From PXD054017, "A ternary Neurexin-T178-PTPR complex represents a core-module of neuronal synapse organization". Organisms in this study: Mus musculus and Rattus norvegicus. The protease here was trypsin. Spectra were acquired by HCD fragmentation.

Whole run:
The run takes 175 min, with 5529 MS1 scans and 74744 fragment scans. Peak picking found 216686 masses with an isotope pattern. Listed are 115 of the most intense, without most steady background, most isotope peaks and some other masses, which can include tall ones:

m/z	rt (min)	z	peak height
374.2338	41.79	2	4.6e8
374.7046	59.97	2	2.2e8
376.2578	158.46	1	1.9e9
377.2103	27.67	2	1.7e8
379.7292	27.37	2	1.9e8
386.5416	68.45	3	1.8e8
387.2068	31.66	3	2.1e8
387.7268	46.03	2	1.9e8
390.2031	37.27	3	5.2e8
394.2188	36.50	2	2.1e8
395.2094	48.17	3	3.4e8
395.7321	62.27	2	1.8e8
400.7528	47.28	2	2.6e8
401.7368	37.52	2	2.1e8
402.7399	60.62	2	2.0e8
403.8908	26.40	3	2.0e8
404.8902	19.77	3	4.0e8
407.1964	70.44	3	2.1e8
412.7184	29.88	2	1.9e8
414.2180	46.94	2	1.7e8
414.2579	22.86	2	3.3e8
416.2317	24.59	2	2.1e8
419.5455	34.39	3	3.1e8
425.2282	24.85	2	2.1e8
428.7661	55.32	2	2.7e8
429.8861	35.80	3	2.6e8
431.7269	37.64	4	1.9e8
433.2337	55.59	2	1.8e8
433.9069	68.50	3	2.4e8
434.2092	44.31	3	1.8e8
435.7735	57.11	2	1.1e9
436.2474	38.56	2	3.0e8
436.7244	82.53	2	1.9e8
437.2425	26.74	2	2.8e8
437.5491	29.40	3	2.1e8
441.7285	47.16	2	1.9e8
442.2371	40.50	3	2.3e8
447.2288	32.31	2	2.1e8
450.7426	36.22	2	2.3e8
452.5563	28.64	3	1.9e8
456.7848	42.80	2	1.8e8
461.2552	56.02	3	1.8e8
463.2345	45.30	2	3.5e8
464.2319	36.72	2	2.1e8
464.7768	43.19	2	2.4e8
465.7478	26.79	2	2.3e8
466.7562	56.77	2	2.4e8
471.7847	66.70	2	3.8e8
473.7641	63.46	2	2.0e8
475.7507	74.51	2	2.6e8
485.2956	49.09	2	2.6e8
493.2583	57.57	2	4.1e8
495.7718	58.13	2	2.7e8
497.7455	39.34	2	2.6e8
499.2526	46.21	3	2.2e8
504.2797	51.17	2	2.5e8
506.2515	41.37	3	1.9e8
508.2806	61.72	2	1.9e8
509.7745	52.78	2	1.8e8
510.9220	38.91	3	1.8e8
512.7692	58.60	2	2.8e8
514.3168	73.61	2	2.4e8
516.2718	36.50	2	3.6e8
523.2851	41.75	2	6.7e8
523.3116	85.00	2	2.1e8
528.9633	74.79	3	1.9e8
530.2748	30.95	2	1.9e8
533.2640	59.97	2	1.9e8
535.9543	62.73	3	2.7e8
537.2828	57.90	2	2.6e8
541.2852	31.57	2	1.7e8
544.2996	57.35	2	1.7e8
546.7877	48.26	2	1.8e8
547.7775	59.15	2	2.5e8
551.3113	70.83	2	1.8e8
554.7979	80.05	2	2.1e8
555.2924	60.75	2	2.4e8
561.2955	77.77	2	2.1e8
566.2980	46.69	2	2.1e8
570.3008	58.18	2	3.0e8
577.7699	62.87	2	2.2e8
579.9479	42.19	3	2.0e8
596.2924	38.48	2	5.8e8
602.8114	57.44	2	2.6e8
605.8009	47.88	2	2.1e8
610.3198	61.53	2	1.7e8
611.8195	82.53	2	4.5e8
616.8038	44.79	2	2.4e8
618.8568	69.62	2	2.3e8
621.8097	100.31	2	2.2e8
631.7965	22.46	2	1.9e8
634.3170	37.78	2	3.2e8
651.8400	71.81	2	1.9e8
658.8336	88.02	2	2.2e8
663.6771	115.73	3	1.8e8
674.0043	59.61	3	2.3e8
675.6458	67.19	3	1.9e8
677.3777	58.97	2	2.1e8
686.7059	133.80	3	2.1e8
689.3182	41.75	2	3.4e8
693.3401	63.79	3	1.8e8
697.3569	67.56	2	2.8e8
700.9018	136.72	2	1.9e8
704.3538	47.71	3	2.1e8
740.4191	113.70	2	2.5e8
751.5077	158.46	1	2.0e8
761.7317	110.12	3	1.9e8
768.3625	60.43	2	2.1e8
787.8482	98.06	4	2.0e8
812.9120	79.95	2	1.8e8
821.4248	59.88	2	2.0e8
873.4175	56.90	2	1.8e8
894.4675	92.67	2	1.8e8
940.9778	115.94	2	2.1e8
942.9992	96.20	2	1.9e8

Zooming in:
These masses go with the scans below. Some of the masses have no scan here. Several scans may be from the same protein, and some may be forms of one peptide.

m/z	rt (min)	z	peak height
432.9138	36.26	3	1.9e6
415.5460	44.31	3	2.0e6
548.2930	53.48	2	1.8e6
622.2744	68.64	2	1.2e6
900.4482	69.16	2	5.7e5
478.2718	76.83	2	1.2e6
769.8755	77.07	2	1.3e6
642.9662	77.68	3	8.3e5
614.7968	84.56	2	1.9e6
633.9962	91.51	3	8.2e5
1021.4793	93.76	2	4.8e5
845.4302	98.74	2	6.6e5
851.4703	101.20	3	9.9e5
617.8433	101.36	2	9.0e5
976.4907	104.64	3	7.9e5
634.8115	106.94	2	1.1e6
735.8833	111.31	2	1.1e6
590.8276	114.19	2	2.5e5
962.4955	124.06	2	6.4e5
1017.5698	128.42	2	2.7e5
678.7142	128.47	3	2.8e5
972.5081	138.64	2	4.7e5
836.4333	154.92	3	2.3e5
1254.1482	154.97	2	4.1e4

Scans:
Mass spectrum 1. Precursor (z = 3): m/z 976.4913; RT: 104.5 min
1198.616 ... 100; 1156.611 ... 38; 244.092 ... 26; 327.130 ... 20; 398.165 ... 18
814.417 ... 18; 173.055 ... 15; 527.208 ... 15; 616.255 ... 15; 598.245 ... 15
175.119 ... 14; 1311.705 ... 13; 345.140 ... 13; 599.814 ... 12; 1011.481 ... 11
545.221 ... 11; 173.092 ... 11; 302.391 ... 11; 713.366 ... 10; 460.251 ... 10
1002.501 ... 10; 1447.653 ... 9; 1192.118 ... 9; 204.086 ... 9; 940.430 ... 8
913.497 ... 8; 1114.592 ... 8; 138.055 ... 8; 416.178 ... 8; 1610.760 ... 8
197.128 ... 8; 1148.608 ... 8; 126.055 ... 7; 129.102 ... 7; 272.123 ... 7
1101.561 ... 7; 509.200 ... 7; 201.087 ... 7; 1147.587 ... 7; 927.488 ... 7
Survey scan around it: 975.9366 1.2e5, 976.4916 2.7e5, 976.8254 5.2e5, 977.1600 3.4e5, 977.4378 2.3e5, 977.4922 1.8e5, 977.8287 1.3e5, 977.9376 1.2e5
Peptide call: DGATAEAPVLGTFSGNQLPSSITSSGHVAR (prob. 90%)
Assignments:
173.055,b2
173.092,int AT
175.119,y1
197.128,int PV
201.087,int AE
244.092,b3
272.123,int AEA
327.130,b4-H2O
345.140,b4
398.165,b5-H2O
416.178,b5
527.208,b6-H2O
545.221,b6
598.245,b7-H2O
599.814,y12++
616.255,b7
713.366,y7
814.417,y8
927.488,y9
1101.561,y11
1147.587,y23-H2O++
1156.611,y23++
1192.118,y24++
1198.616,y12
1311.705,y13

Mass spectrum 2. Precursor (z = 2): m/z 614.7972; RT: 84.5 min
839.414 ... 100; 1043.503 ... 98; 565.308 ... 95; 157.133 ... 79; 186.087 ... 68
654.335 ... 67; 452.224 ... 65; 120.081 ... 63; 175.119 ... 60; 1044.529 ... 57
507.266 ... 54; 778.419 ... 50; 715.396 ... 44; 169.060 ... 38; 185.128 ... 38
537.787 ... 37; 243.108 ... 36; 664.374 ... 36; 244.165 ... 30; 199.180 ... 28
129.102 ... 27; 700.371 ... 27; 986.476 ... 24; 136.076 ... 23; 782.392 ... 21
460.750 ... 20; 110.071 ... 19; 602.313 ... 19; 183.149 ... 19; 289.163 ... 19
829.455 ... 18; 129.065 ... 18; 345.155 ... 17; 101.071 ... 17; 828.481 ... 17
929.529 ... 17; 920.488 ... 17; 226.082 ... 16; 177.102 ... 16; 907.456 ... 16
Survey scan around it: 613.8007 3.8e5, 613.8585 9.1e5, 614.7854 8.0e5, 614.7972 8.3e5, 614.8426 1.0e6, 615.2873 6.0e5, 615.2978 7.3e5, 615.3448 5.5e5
Peptide call: GQGFGQFGFQR (prob. 99%)
Assignments:
101.071,immonium Q
120.081,immonium F
169.060,b2-NH3
175.119,y1
186.087,b2
226.082,b3-NH3
243.108,b3
507.266,y4
654.335,y5
782.392,y6
839.414,y7
986.476,y8
1043.503,y9

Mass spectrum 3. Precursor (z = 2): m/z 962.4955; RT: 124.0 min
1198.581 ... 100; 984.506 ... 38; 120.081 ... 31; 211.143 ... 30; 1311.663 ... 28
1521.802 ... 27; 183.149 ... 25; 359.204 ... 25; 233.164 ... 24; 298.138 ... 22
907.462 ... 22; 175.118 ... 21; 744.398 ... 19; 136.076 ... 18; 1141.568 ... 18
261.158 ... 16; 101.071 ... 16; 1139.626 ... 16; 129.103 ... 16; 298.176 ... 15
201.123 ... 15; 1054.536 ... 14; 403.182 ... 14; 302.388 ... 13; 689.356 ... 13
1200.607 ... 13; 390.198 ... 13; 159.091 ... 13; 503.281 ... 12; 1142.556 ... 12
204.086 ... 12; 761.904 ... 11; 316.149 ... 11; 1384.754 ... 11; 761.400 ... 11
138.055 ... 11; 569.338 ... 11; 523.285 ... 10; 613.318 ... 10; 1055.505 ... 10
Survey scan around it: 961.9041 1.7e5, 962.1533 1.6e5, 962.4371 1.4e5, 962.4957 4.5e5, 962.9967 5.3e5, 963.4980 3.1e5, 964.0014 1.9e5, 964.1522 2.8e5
Peptide call: DSLSPLIGSFYGSQLPSR (prob. 99%)
Assignments:
101.071,immonium Q
120.081,immonium F
136.076,immonium Y
175.118,y1
183.149,int PL-CO
201.123,int SL
211.143,int PL
298.138,b3-H2O
298.176,int LSP
316.149,b3
359.204,y3
403.182,b4
613.318,b6
744.398,y7
761.400,y14++
761.904,y14++ M+1
907.462,y8
1054.536,y9
1141.568,y10
1142.556,y10 M+1
1198.581,y11
1311.663,y12
1521.802,y14

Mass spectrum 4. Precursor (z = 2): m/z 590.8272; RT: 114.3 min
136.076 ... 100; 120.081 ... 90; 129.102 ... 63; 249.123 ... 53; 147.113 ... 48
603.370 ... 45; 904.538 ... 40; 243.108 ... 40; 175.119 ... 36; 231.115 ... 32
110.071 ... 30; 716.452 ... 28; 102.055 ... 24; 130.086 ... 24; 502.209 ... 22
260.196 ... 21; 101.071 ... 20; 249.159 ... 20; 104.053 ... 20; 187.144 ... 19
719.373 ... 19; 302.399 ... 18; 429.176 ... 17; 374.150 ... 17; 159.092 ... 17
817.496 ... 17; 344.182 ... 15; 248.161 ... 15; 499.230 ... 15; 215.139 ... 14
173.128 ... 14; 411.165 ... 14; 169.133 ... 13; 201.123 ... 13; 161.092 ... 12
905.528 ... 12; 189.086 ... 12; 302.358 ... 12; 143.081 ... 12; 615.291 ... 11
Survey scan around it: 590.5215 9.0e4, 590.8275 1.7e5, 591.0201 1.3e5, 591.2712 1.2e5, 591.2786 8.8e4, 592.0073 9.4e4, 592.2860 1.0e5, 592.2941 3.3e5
Peptide call: EFSTLTELLK (prob. 99%)
Assignments:
102.055,a1
120.081,immonium F
129.102,y1-H2O
130.086,y1-NH3
147.113,y1
249.123,a2
260.196,y2
344.182,int LTE
603.370,y5
716.452,y6
817.496,y7
904.538,y8
905.528,y8 M+1

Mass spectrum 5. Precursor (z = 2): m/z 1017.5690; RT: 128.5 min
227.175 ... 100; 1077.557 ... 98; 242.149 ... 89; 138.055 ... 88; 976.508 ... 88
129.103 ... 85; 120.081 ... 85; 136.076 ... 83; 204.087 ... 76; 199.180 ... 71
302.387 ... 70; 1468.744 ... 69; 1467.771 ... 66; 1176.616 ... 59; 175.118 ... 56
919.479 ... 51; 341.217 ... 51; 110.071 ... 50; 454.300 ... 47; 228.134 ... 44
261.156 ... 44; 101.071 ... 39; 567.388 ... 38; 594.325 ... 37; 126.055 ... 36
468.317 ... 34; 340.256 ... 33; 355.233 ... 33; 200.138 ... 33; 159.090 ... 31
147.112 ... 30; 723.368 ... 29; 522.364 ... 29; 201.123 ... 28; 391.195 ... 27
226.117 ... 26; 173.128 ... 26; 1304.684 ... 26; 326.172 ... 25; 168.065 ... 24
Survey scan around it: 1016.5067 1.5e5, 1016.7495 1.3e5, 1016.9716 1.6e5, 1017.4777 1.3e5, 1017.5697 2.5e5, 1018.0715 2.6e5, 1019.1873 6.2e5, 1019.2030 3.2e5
Peptide call: LLLQVYQVTGPVESFVNK (prob. 99%)
Assignments:
101.071,immonium Q
120.081,immonium F
129.103,y1-H2O
136.076,immonium Y
147.112,y1
173.128,int VT-CO
199.180,a2
200.138,int QV-CO
201.123,int VT
227.175,b2
228.134,int QV
242.149,int LQ
261.156,y2
326.172,int PVE
340.256,b3
341.217,int LQV
355.233,int LLQ
391.195,int QVY
454.300,int LLQV
468.317,b4
567.388,b5
594.325,y5
723.368,y6
919.479,y8
976.508,y9
1077.557,y10
1176.616,y11
1304.684,y12

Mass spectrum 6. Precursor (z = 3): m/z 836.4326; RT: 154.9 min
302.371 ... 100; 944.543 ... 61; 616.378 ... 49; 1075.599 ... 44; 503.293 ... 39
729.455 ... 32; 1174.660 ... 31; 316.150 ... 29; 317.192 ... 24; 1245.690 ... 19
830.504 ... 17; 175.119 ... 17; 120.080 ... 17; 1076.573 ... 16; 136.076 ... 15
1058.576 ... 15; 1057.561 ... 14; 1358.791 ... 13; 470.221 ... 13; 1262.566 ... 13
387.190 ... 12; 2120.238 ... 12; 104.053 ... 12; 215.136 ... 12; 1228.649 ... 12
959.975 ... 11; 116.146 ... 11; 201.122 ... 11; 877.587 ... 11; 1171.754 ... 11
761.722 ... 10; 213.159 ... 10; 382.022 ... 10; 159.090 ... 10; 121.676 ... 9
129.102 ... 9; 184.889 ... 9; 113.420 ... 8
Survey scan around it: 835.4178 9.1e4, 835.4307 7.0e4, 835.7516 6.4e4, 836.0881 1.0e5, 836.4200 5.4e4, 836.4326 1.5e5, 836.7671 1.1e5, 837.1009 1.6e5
Peptide call: SDLATMNTSEVLAVMNTLLSVAAR (prob. 99%)
Assignments:
104.053,immonium M
175.119,y1
201.122,int LS
213.159,int VL
215.136,int TL
316.150,b3
317.192,y3
387.190,b4
470.221,b5-H2O
503.293,y5
616.378,y6
729.455,y7
830.504,y8
944.543,y9
1057.561,y10-H2O
1058.576,y10-NH3
1075.599,y10
1174.660,y11
1228.649,y12-NH3
1245.690,y12
1262.566,b12
1358.791,y13

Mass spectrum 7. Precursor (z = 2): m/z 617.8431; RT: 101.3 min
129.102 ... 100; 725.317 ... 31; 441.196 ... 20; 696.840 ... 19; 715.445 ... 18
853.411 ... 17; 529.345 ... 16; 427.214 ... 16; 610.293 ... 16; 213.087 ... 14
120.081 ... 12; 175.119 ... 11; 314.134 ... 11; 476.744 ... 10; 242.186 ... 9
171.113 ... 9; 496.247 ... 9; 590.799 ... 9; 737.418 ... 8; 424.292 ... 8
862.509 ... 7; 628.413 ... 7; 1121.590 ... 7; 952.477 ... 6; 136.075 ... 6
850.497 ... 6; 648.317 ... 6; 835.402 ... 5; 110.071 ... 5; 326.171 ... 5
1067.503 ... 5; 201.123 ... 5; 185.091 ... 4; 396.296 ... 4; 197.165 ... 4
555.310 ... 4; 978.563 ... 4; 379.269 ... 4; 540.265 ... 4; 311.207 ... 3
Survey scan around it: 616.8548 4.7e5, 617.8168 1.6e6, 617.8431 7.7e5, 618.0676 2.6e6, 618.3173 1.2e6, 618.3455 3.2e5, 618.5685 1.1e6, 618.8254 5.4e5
Peptide call: LGSDFSVGAIIR (prob. 99%)
Assignments:
120.081,immonium F
171.113,b2
175.119,y1
529.345,y5
628.413,y6
715.445,y7
862.509,y8
1121.590,y11

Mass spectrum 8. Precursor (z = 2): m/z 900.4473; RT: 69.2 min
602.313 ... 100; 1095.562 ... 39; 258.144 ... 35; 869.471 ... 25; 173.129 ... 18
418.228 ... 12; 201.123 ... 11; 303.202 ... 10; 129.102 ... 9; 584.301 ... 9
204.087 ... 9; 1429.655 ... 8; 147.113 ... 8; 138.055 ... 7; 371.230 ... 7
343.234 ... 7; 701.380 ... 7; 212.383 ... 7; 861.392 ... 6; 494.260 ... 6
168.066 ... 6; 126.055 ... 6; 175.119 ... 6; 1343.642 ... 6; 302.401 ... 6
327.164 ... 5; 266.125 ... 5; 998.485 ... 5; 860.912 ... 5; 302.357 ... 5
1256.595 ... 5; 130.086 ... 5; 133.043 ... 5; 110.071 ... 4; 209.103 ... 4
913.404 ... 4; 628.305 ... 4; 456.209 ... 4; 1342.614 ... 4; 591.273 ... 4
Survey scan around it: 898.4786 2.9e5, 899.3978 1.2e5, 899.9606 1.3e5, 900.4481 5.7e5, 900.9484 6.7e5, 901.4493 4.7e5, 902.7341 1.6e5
Peptide call: TVGLSSC[Carbamidomethyl]PEPAVPSN[Deamidated]GVK (prob. 98%)
Assignments:
129.102,y1-H2O
130.086,y1-NH3
133.043,immonium C(cam)
147.113,y1
173.129,a2
201.123,b2
258.144,b3
303.202,y3
343.234,a4
371.230,b4
418.228,y4
456.209,int PSN[Deamidated]GV
494.260,int PEPAV
584.301,y6-H2O
602.313,y6
628.305,y12++
701.380,y7
869.471,y9
913.404,b9-H2O
1095.562,y11
1342.614,y13
1429.655,y14

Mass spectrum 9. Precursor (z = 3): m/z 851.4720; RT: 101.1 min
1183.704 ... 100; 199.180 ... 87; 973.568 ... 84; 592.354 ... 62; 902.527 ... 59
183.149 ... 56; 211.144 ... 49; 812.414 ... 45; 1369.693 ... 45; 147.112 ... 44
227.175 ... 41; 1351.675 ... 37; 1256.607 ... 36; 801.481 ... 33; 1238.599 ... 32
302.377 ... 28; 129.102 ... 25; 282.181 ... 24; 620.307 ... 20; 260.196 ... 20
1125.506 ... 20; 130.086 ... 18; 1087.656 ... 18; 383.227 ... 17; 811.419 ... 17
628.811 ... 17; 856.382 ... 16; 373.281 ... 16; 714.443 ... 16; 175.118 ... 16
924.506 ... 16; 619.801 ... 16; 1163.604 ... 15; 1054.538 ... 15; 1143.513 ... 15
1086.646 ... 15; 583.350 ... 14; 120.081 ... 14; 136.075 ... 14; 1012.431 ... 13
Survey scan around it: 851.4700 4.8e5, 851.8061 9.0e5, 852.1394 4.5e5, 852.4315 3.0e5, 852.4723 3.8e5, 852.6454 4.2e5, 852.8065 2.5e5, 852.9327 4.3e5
Peptide call: LLSSLSGSHTGESLPLATSNQVLIK (prob. 90%)
Assignments:
129.102,y1-H2O
130.086,y1-NH3
147.112,y1
183.149,int LP-CO
199.180,a2
211.144,int LP
227.175,b2
260.196,y2
282.181,int PLA
373.281,y3
383.227,b4-H2O
592.354,y11++
619.801,b13-H2O++
620.307,b13-H2O++ M+1
628.811,b13++
714.443,y6
801.481,y7
902.527,y8
973.568,y9
1086.646,y10
1087.656,y10 M+1
1163.604,y23++
1183.704,y11
1238.599,b13-H2O
1256.607,b13
1351.675,b14-H2O
1369.693,b14

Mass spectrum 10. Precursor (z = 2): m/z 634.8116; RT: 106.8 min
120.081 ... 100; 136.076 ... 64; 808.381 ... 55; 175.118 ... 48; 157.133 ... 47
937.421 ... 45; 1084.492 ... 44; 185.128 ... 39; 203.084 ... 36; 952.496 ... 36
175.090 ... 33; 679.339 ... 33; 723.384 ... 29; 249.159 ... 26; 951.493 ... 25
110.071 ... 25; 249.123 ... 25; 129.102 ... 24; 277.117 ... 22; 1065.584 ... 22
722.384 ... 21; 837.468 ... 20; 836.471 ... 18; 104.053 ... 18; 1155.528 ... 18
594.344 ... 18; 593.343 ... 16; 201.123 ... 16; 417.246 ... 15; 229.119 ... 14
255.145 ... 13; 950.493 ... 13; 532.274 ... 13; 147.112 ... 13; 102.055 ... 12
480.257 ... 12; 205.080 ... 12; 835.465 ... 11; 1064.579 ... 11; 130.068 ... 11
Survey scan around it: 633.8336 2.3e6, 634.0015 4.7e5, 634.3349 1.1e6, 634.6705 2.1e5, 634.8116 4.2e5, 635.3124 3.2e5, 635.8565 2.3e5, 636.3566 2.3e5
Peptide call: LAFEEFDLER (prob. 99%)
Assignments:
102.055,immonium E
120.081,immonium F
157.133,a2
175.118,y1
185.128,b2
201.123,int DL-CO
229.119,int DL
249.123,int FE-CO
277.117,int FE
417.246,y3
532.274,y4
679.339,y5
808.381,y6
937.421,y7
1084.492,y8
1155.528,y9
Likely co-fragmented peptide: MALDIEIAAYR/2 at m/z 633.33, with b2 203.084, y4 480.257, y5 593.343, y6 722.384, y7 835.465, y8 950.493

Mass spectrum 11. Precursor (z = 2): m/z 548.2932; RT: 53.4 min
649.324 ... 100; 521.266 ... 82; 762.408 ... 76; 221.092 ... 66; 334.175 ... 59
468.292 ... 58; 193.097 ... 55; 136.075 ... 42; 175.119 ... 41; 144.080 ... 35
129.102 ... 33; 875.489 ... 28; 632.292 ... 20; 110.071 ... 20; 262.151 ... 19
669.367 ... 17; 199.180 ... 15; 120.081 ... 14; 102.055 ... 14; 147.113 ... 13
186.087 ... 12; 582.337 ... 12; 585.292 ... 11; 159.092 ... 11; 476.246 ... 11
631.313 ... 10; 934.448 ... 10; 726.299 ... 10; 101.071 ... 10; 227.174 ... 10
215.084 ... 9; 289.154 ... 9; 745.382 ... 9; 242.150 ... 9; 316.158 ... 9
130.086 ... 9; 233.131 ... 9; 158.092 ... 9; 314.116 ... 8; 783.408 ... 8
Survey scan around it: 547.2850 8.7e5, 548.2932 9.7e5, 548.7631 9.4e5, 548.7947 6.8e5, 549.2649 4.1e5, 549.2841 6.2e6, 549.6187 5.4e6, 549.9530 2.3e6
Peptide call: GYLLQGSTTR (prob. 99%)
Assignments:
101.071,immonium Q
136.075,immonium Y
158.092,y1-NH3
175.119,y1
186.087,int QG
193.097,a2
199.180,int LL-CO
221.092,b2
227.174,int LL
242.150,int LQ
334.175,b3
521.266,y5
631.313,y6-H2O
632.292,y6-NH3
649.324,y6
745.382,y7-NH3
762.408,y7
875.489,y8

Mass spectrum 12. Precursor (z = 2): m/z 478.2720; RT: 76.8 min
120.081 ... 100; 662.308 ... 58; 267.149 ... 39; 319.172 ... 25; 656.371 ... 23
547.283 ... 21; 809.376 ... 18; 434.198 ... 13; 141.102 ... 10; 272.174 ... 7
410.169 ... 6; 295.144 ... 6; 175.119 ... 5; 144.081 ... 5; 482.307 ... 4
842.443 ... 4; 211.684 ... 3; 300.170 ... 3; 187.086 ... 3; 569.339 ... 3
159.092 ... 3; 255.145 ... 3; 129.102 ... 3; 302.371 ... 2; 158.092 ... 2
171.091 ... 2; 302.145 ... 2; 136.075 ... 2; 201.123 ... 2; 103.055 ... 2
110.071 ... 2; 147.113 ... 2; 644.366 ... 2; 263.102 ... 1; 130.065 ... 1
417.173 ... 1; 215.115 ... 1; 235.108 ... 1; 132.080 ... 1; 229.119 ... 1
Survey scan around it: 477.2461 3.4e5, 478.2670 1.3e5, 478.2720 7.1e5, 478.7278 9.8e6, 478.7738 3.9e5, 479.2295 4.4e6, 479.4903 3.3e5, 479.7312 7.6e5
Peptide call: LWSSPLPR (prob. 90%)
Assignments:
158.092,y1-NH3
159.092,immonium W
175.119,y1
255.145,y2-NH3
272.174,y2
300.170,b2
482.307,y4
569.339,y5
656.371,y6
842.443,y7

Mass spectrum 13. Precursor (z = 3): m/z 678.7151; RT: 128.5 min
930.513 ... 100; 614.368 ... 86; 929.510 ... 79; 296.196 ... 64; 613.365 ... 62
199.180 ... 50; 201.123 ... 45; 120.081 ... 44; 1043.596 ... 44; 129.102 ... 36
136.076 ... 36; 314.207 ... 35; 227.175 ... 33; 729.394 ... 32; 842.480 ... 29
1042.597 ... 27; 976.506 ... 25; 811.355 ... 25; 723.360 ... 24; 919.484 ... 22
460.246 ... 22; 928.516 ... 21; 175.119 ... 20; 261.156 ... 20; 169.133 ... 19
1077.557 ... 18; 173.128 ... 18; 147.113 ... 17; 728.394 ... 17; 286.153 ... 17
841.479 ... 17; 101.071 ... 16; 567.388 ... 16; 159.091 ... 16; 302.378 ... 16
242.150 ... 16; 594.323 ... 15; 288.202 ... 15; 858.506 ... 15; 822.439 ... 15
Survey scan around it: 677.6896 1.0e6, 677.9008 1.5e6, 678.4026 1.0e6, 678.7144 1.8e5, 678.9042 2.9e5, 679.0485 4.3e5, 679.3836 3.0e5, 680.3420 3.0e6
Same neutral mass as scan 5, at another charge and at about the same time. Shared peaks include that scan's b5, y1, y2, y5, y6, y8, y9 and y10.
Peptide call: LLLQVYQVTGPVESFVNK (prob. 99%)
Assignments:
101.071,immonium Q
120.081,immonium F
129.102,y1-H2O
136.076,immonium Y
147.113,y1
199.180,a2
227.175,b2
261.156,y2
460.246,y8++
567.388,b5
594.323,y5
723.360,y6
822.439,y7
841.479,b7-NH3
858.506,b7
919.484,y8
976.506,y9
1077.557,y10
Likely co-fragmented peptide: LSLLSLDPVELR/2 at m/z 677.90, with y1 175.119, b2 201.123, y2 288.202, b3 314.207, y5 613.365, y6 728.394, y8 928.516

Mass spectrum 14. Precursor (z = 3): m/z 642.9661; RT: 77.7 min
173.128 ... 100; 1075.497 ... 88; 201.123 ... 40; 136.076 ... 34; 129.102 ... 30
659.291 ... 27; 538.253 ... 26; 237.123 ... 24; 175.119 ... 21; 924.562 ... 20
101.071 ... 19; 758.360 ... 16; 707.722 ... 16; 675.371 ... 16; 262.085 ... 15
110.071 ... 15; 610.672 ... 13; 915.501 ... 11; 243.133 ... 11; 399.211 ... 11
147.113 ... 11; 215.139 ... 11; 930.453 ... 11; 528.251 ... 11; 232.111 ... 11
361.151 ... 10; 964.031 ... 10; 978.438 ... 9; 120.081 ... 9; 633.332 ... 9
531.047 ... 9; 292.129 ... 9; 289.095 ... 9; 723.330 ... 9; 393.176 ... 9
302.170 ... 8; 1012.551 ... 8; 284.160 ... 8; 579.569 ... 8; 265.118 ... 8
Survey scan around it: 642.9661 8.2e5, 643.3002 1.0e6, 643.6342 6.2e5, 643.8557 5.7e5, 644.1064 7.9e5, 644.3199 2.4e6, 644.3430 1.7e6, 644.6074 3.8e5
Peptide call: TVTYQC[Carbamidomethyl]VPGYVMESHR (prob. 99%)
Assignments:
101.071,immonium Q
110.071,immonium H
136.076,immonium Y
173.128,a2
175.119,y1
201.123,b2
237.123,int TY-CO
265.118,int TY
284.160,b3-H2O
289.095,int QC[Carbamidomethyl]
292.129,int YQ
302.170,b3
393.176,int TYQ
399.211,y3
528.251,y4
538.253,y9++
659.291,y5
758.360,y6
978.438,y8
1075.497,y9

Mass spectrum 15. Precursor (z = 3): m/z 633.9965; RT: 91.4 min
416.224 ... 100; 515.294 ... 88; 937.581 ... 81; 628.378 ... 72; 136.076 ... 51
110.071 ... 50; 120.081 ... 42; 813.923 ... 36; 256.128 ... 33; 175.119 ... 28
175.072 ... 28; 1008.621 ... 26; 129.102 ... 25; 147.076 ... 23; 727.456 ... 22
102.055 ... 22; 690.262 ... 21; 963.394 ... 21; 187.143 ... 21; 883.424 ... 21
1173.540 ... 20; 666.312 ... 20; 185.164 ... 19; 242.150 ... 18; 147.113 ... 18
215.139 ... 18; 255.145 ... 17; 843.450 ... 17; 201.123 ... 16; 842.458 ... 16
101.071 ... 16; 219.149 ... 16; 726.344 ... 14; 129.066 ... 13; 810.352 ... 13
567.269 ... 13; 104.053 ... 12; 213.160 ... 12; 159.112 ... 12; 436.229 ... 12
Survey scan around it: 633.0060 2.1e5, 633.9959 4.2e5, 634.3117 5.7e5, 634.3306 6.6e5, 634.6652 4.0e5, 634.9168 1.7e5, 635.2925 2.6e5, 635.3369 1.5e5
Peptide call: SSVSFSC[Carbamidomethyl]HAPLVLVGSPR (prob. 99%)
Assignments:
110.071,immonium H
120.081,immonium F
147.076,a2
175.072,b2
175.119,y1
185.164,int LV-CO
213.160,int LV
255.145,y2-NH3
256.128,b3-H2O
416.224,y4
515.294,y5
628.378,y6
813.923,y15++
937.581,y9
963.394,b9
1008.621,y10
1173.540,b11

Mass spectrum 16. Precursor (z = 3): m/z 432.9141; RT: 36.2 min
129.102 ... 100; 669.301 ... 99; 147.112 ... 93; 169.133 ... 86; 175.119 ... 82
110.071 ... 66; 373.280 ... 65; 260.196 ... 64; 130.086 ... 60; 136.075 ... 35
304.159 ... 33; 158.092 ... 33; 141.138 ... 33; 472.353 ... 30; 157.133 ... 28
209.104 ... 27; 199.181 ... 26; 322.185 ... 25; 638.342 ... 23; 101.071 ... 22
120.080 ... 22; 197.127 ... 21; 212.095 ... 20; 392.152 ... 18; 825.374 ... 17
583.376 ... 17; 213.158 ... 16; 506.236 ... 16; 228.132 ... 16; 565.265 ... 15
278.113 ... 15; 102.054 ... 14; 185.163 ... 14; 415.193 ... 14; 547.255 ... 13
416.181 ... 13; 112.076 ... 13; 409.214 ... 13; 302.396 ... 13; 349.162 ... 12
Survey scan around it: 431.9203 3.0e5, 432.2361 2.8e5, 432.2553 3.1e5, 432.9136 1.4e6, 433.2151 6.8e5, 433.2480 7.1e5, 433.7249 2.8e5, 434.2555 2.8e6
Peptide call: IAHSSSNQVLLK (prob. 99%)
Assignments:
101.071,immonium Q
110.071,immonium H
129.102,y1-H2O
130.086,y1-NH3
147.112,y1
157.133,a2
260.196,y2
322.185,b3
349.162,b7++
373.280,y3
409.214,b4
472.353,y4
565.265,b6-H2O
583.376,y5-NH3
825.374,b8

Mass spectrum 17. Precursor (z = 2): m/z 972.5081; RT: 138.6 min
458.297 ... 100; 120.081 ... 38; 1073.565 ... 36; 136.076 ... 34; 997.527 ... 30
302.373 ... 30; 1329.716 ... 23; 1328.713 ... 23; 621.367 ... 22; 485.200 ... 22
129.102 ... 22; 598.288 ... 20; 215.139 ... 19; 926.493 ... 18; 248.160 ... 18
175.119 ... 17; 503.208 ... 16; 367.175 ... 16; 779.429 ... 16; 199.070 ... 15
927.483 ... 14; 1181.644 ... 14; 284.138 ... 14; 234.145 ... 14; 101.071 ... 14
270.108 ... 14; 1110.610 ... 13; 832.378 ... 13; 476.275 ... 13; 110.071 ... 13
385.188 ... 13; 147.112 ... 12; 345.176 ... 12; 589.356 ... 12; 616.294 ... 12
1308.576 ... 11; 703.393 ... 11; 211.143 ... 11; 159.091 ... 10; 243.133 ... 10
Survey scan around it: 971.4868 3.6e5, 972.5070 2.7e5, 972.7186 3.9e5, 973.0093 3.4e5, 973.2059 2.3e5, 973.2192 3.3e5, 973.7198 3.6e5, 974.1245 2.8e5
Peptide call: DTATGGIFAIAFSAYPLTK (prob. 99%)
Assignments:
120.081,immonium F
129.102,y1-H2O
136.076,immonium Y
147.112,y1
199.070,b2-H2O
211.143,int PL
215.139,int LT
248.160,y2
270.108,b3-H2O
458.297,y4
485.200,b6-H2O
503.208,b6
598.288,b7-H2O
616.294,b7
621.367,y5
779.429,y7
926.493,y8
927.483,y8 M+1
997.527,y9
1110.610,y10
1181.644,y11
1328.713,y12
1329.716,y12 M+1

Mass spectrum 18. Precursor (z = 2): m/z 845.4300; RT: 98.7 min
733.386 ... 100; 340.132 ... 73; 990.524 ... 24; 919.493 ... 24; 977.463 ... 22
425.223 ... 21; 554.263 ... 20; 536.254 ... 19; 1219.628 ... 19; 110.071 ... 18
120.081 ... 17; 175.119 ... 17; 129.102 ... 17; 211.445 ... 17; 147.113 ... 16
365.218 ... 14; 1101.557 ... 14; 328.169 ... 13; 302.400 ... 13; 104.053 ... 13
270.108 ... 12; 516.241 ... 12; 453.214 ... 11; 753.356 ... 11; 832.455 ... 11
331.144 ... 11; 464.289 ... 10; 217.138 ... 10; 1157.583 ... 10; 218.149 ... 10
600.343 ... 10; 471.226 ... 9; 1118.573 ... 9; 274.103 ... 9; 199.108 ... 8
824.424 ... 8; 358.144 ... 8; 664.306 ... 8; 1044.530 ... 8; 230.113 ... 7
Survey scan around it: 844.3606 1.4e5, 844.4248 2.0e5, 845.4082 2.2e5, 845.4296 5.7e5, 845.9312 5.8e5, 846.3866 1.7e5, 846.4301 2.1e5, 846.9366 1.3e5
Peptide call: EPMLTQASVPGDVFAK (prob. 99%)
Assignments:
104.053,immonium M
120.081,immonium F
129.102,y1-H2O
147.113,y1
199.108,a2
218.149,y2
230.113,int TQ
270.108,int PGD
340.132,b3-H2O
358.144,b3
365.218,y3
453.214,b4-H2O
464.289,y4
471.226,b4
516.241,int PGDVF
554.263,b5-H2O
733.386,y7
753.356,b7-H2O
832.455,y8
919.493,y9
990.524,y10
1101.557,y11-NH3
1118.573,y11
1219.628,y12

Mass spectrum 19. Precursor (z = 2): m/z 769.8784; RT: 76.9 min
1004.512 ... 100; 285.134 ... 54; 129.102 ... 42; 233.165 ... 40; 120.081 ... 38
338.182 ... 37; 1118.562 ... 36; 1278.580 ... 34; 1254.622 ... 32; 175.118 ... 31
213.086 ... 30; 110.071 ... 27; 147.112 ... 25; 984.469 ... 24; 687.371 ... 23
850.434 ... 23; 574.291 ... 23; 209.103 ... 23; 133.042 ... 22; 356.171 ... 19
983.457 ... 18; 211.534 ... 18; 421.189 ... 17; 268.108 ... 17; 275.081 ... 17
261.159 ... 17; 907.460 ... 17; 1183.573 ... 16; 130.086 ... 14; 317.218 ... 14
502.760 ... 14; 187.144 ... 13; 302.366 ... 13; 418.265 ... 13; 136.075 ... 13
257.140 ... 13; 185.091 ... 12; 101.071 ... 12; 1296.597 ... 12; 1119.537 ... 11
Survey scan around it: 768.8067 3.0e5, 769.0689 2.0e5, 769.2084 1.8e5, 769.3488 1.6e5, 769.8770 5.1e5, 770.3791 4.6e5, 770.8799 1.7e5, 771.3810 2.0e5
Peptide call: FIC[Carbamidomethyl]NPGYIAEGAAR (prob. 95%)
Assignments:
120.081,immonium F
133.042,immonium C(cam)
136.075,immonium Y
175.118,y1
233.165,a2
261.159,b2
275.081,int C[Carbamidomethyl]N
421.189,b3
502.760,y10++
574.291,y6
687.371,y7
850.434,y8
907.460,y9
1004.512,y10
1118.562,y11
1278.580,y12

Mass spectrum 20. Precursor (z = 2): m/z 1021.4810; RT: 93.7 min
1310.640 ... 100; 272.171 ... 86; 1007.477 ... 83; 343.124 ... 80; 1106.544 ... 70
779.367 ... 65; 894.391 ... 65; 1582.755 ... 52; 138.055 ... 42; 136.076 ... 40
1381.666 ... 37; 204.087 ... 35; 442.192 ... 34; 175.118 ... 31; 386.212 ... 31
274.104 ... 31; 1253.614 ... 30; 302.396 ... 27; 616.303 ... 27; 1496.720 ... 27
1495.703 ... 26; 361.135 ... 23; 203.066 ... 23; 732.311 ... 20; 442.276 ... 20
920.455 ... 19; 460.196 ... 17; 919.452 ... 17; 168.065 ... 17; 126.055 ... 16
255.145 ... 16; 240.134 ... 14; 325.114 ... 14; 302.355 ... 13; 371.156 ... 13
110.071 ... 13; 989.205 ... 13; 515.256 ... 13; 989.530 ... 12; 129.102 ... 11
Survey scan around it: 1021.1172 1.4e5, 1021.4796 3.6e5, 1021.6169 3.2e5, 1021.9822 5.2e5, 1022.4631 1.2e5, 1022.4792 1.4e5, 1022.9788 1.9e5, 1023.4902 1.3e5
Peptide call: SDASVSNAGFVIDYTENPR (prob. 99%)
Assignments:
136.076,immonium Y
175.118,y1
203.066,b2
255.145,y2-NH3
272.171,y2
274.104,b3
343.124,b4-H2O
361.135,b4
386.212,y3
442.192,b5-H2O
460.196,b5
515.256,y4
616.303,y5
732.311,b8
779.367,y6
894.391,y7
920.455,y17++
1007.477,y8
1106.544,y9
1253.614,y10
1310.640,y11
1381.666,y12
1495.703,y13
1496.720,y13 M+1
1582.755,y14

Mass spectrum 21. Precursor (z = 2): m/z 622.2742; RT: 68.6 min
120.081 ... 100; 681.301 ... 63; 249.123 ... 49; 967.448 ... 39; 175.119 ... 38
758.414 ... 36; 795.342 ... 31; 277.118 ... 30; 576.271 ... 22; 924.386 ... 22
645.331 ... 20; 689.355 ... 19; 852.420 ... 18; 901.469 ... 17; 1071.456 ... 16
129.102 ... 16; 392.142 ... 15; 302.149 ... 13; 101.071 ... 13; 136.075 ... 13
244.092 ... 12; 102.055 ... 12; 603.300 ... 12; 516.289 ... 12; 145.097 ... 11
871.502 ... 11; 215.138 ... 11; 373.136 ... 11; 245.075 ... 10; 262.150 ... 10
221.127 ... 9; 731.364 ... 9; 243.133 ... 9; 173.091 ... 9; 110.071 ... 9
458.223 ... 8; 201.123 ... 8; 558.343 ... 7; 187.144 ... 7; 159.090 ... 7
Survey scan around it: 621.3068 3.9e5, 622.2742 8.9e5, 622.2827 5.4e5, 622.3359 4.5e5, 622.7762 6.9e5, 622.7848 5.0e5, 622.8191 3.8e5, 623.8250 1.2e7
Peptide call: ATFENPMYDR (prob. 99%)
Assignments:
102.055,immonium E
120.081,immonium F
136.075,immonium Y
145.097,a2
173.091,b2
175.119,y1
221.127,int TF-CO
244.092,int EN
249.123,int TF
277.118,int FE
302.149,b3-H2O
681.301,y5
795.342,y6
924.386,y7
1071.456,y8

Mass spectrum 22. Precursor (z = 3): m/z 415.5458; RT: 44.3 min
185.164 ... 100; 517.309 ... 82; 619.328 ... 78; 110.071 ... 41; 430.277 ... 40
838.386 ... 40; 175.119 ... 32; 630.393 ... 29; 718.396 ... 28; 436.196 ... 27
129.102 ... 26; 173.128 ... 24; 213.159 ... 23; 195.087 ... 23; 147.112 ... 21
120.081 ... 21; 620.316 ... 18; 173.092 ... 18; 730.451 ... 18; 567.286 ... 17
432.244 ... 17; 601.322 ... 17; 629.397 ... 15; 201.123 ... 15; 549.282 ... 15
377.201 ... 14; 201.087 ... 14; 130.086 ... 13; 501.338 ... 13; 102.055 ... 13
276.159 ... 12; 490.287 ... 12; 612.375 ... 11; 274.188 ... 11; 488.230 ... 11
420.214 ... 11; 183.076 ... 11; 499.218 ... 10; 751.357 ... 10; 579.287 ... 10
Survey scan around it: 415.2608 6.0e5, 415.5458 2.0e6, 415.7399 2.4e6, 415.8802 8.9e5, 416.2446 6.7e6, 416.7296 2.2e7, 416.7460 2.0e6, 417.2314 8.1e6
Peptide call: LVGHSMAIC[Carbamidomethyl]TR (prob. 99%)
Assignments:
110.071,immonium H
175.119,y1
185.164,a2
213.159,b2
436.196,y3
488.230,y8++
549.282,y4
620.316,y5
751.357,y6
838.386,y7

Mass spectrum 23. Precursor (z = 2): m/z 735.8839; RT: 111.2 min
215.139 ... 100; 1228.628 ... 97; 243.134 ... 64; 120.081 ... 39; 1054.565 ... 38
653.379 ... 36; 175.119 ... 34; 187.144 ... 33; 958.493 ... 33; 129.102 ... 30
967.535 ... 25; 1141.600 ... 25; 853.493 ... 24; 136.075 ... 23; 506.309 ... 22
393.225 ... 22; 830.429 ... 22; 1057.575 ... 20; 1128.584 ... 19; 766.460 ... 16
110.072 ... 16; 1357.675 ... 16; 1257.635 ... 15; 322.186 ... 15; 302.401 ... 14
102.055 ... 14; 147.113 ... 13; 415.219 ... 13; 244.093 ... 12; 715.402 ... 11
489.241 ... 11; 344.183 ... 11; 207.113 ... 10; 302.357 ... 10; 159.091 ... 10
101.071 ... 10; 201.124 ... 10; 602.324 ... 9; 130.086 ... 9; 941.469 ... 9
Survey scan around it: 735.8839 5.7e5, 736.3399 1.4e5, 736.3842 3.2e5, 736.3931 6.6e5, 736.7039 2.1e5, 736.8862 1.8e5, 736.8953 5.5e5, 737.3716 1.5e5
Peptide call: IESSSNSLFLAFR (prob. 99%)
Assignments:
102.055,immonium E
120.081,immonium F
175.119,y1
201.124,int SL
215.139,a2
243.134,b2
322.186,y2
393.225,y3
506.309,y4
653.379,y5
766.460,y6
853.493,y7
967.535,y8
1054.565,y9
1141.600,y10
1228.628,y11
1357.675,y12
Likely co-fragmented peptide: TLEAVQDLLEQGR/2 at m/z 736.39, with b3 344.183, b4 415.219, y4 489.241, y5 602.324, y6 715.402, y7 830.429, y8 958.493, y9 1057.575, y11 1257.635

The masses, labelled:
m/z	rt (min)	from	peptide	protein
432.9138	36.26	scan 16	IAHSSSNQVLLK	Csmd2
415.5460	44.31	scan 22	LVGHSMAIC[Carbamidomethyl]TR	Csmd2
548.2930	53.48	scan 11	GYLLQGSTTR	Csmd2
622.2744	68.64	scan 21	ATFENPMYDR	Csmd2
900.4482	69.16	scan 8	TVGLSSC[Carbamidomethyl]PEPAVPSN[Deamidated]GVK	Csmd2
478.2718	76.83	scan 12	LWSSPLPR	Csmd2
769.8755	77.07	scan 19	FIC[Carbamidomethyl]NPGYIAEGAAR	Csmd2
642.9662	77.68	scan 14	TVTYQC[Carbamidomethyl]VPGYVMESHR	Csmd2
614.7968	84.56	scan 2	GQGFGQFGFQR	Csmd2
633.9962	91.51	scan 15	SSVSFSC[Carbamidomethyl]HAPLVLVGSPR	Csmd2
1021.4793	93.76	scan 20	SDASVSNAGFVIDYTENPR	Csmd2
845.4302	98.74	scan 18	EPMLTQASVPGDVFAK	Csmd2
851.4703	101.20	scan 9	LLSSLSGSHTGESLPLATSNQVLIK	Csmd2
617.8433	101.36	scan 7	LGSDFSVGAIIR	Csmd2
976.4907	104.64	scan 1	DGATAEAPVLGTFSGNQLPSSITSSGHVAR	Csmd2
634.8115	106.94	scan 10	LAFEEFDLER	Csmd2
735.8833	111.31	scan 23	IESSSNSLFLAFR	Csmd2
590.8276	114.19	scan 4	EFSTLTELLK	Zzef1
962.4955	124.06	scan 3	DSLSPLIGSFYGSQLPSR	Csmd2
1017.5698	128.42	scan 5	LLLQVYQVTGPVESFVNK	Csmd2
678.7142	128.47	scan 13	LLLQVYQVTGPVESFVNK	Csmd2
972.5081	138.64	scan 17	DTATGGIFAIAFSAYPLTK	Csmd2
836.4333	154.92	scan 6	SDLATMNTSEVLAVMNTLLSVAAR	Zzef1
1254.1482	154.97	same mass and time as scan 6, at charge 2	SDLATMNTSEVLAVMNTLLSVAAR	Zzef1

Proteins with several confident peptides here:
- Scans 1, 2, 3, 5, 7, 8, 9, 10, 11, 12, 13, 14, 15, 16, 17, 18, 19, 20, 21, 22 and 23: 20 peptides of CUB and Sushi multiple domains 2 (Csmd2, V9GX34). These scans cover residues 491-500, 681-710, 1131-1138, 1551-1600, 1729-1753, 1792-1803, 1948-1965, 2263-2274, 2278-2296, 2504-2514, 2801-2814, 3097-3112, 3214-3231, 3285-3294, 3384-3399, 3455-3472, 3501-3511 and 3579-3588 of its 3611 residues.
- Scans 4 and 6: 2 peptides of Zinc finger ZZ-type and EF-hand domain-containing protein 1 (Zzef1, Q5SSH7). These scans cover residues 919-942 and 1057-1066 of its 2924 residues.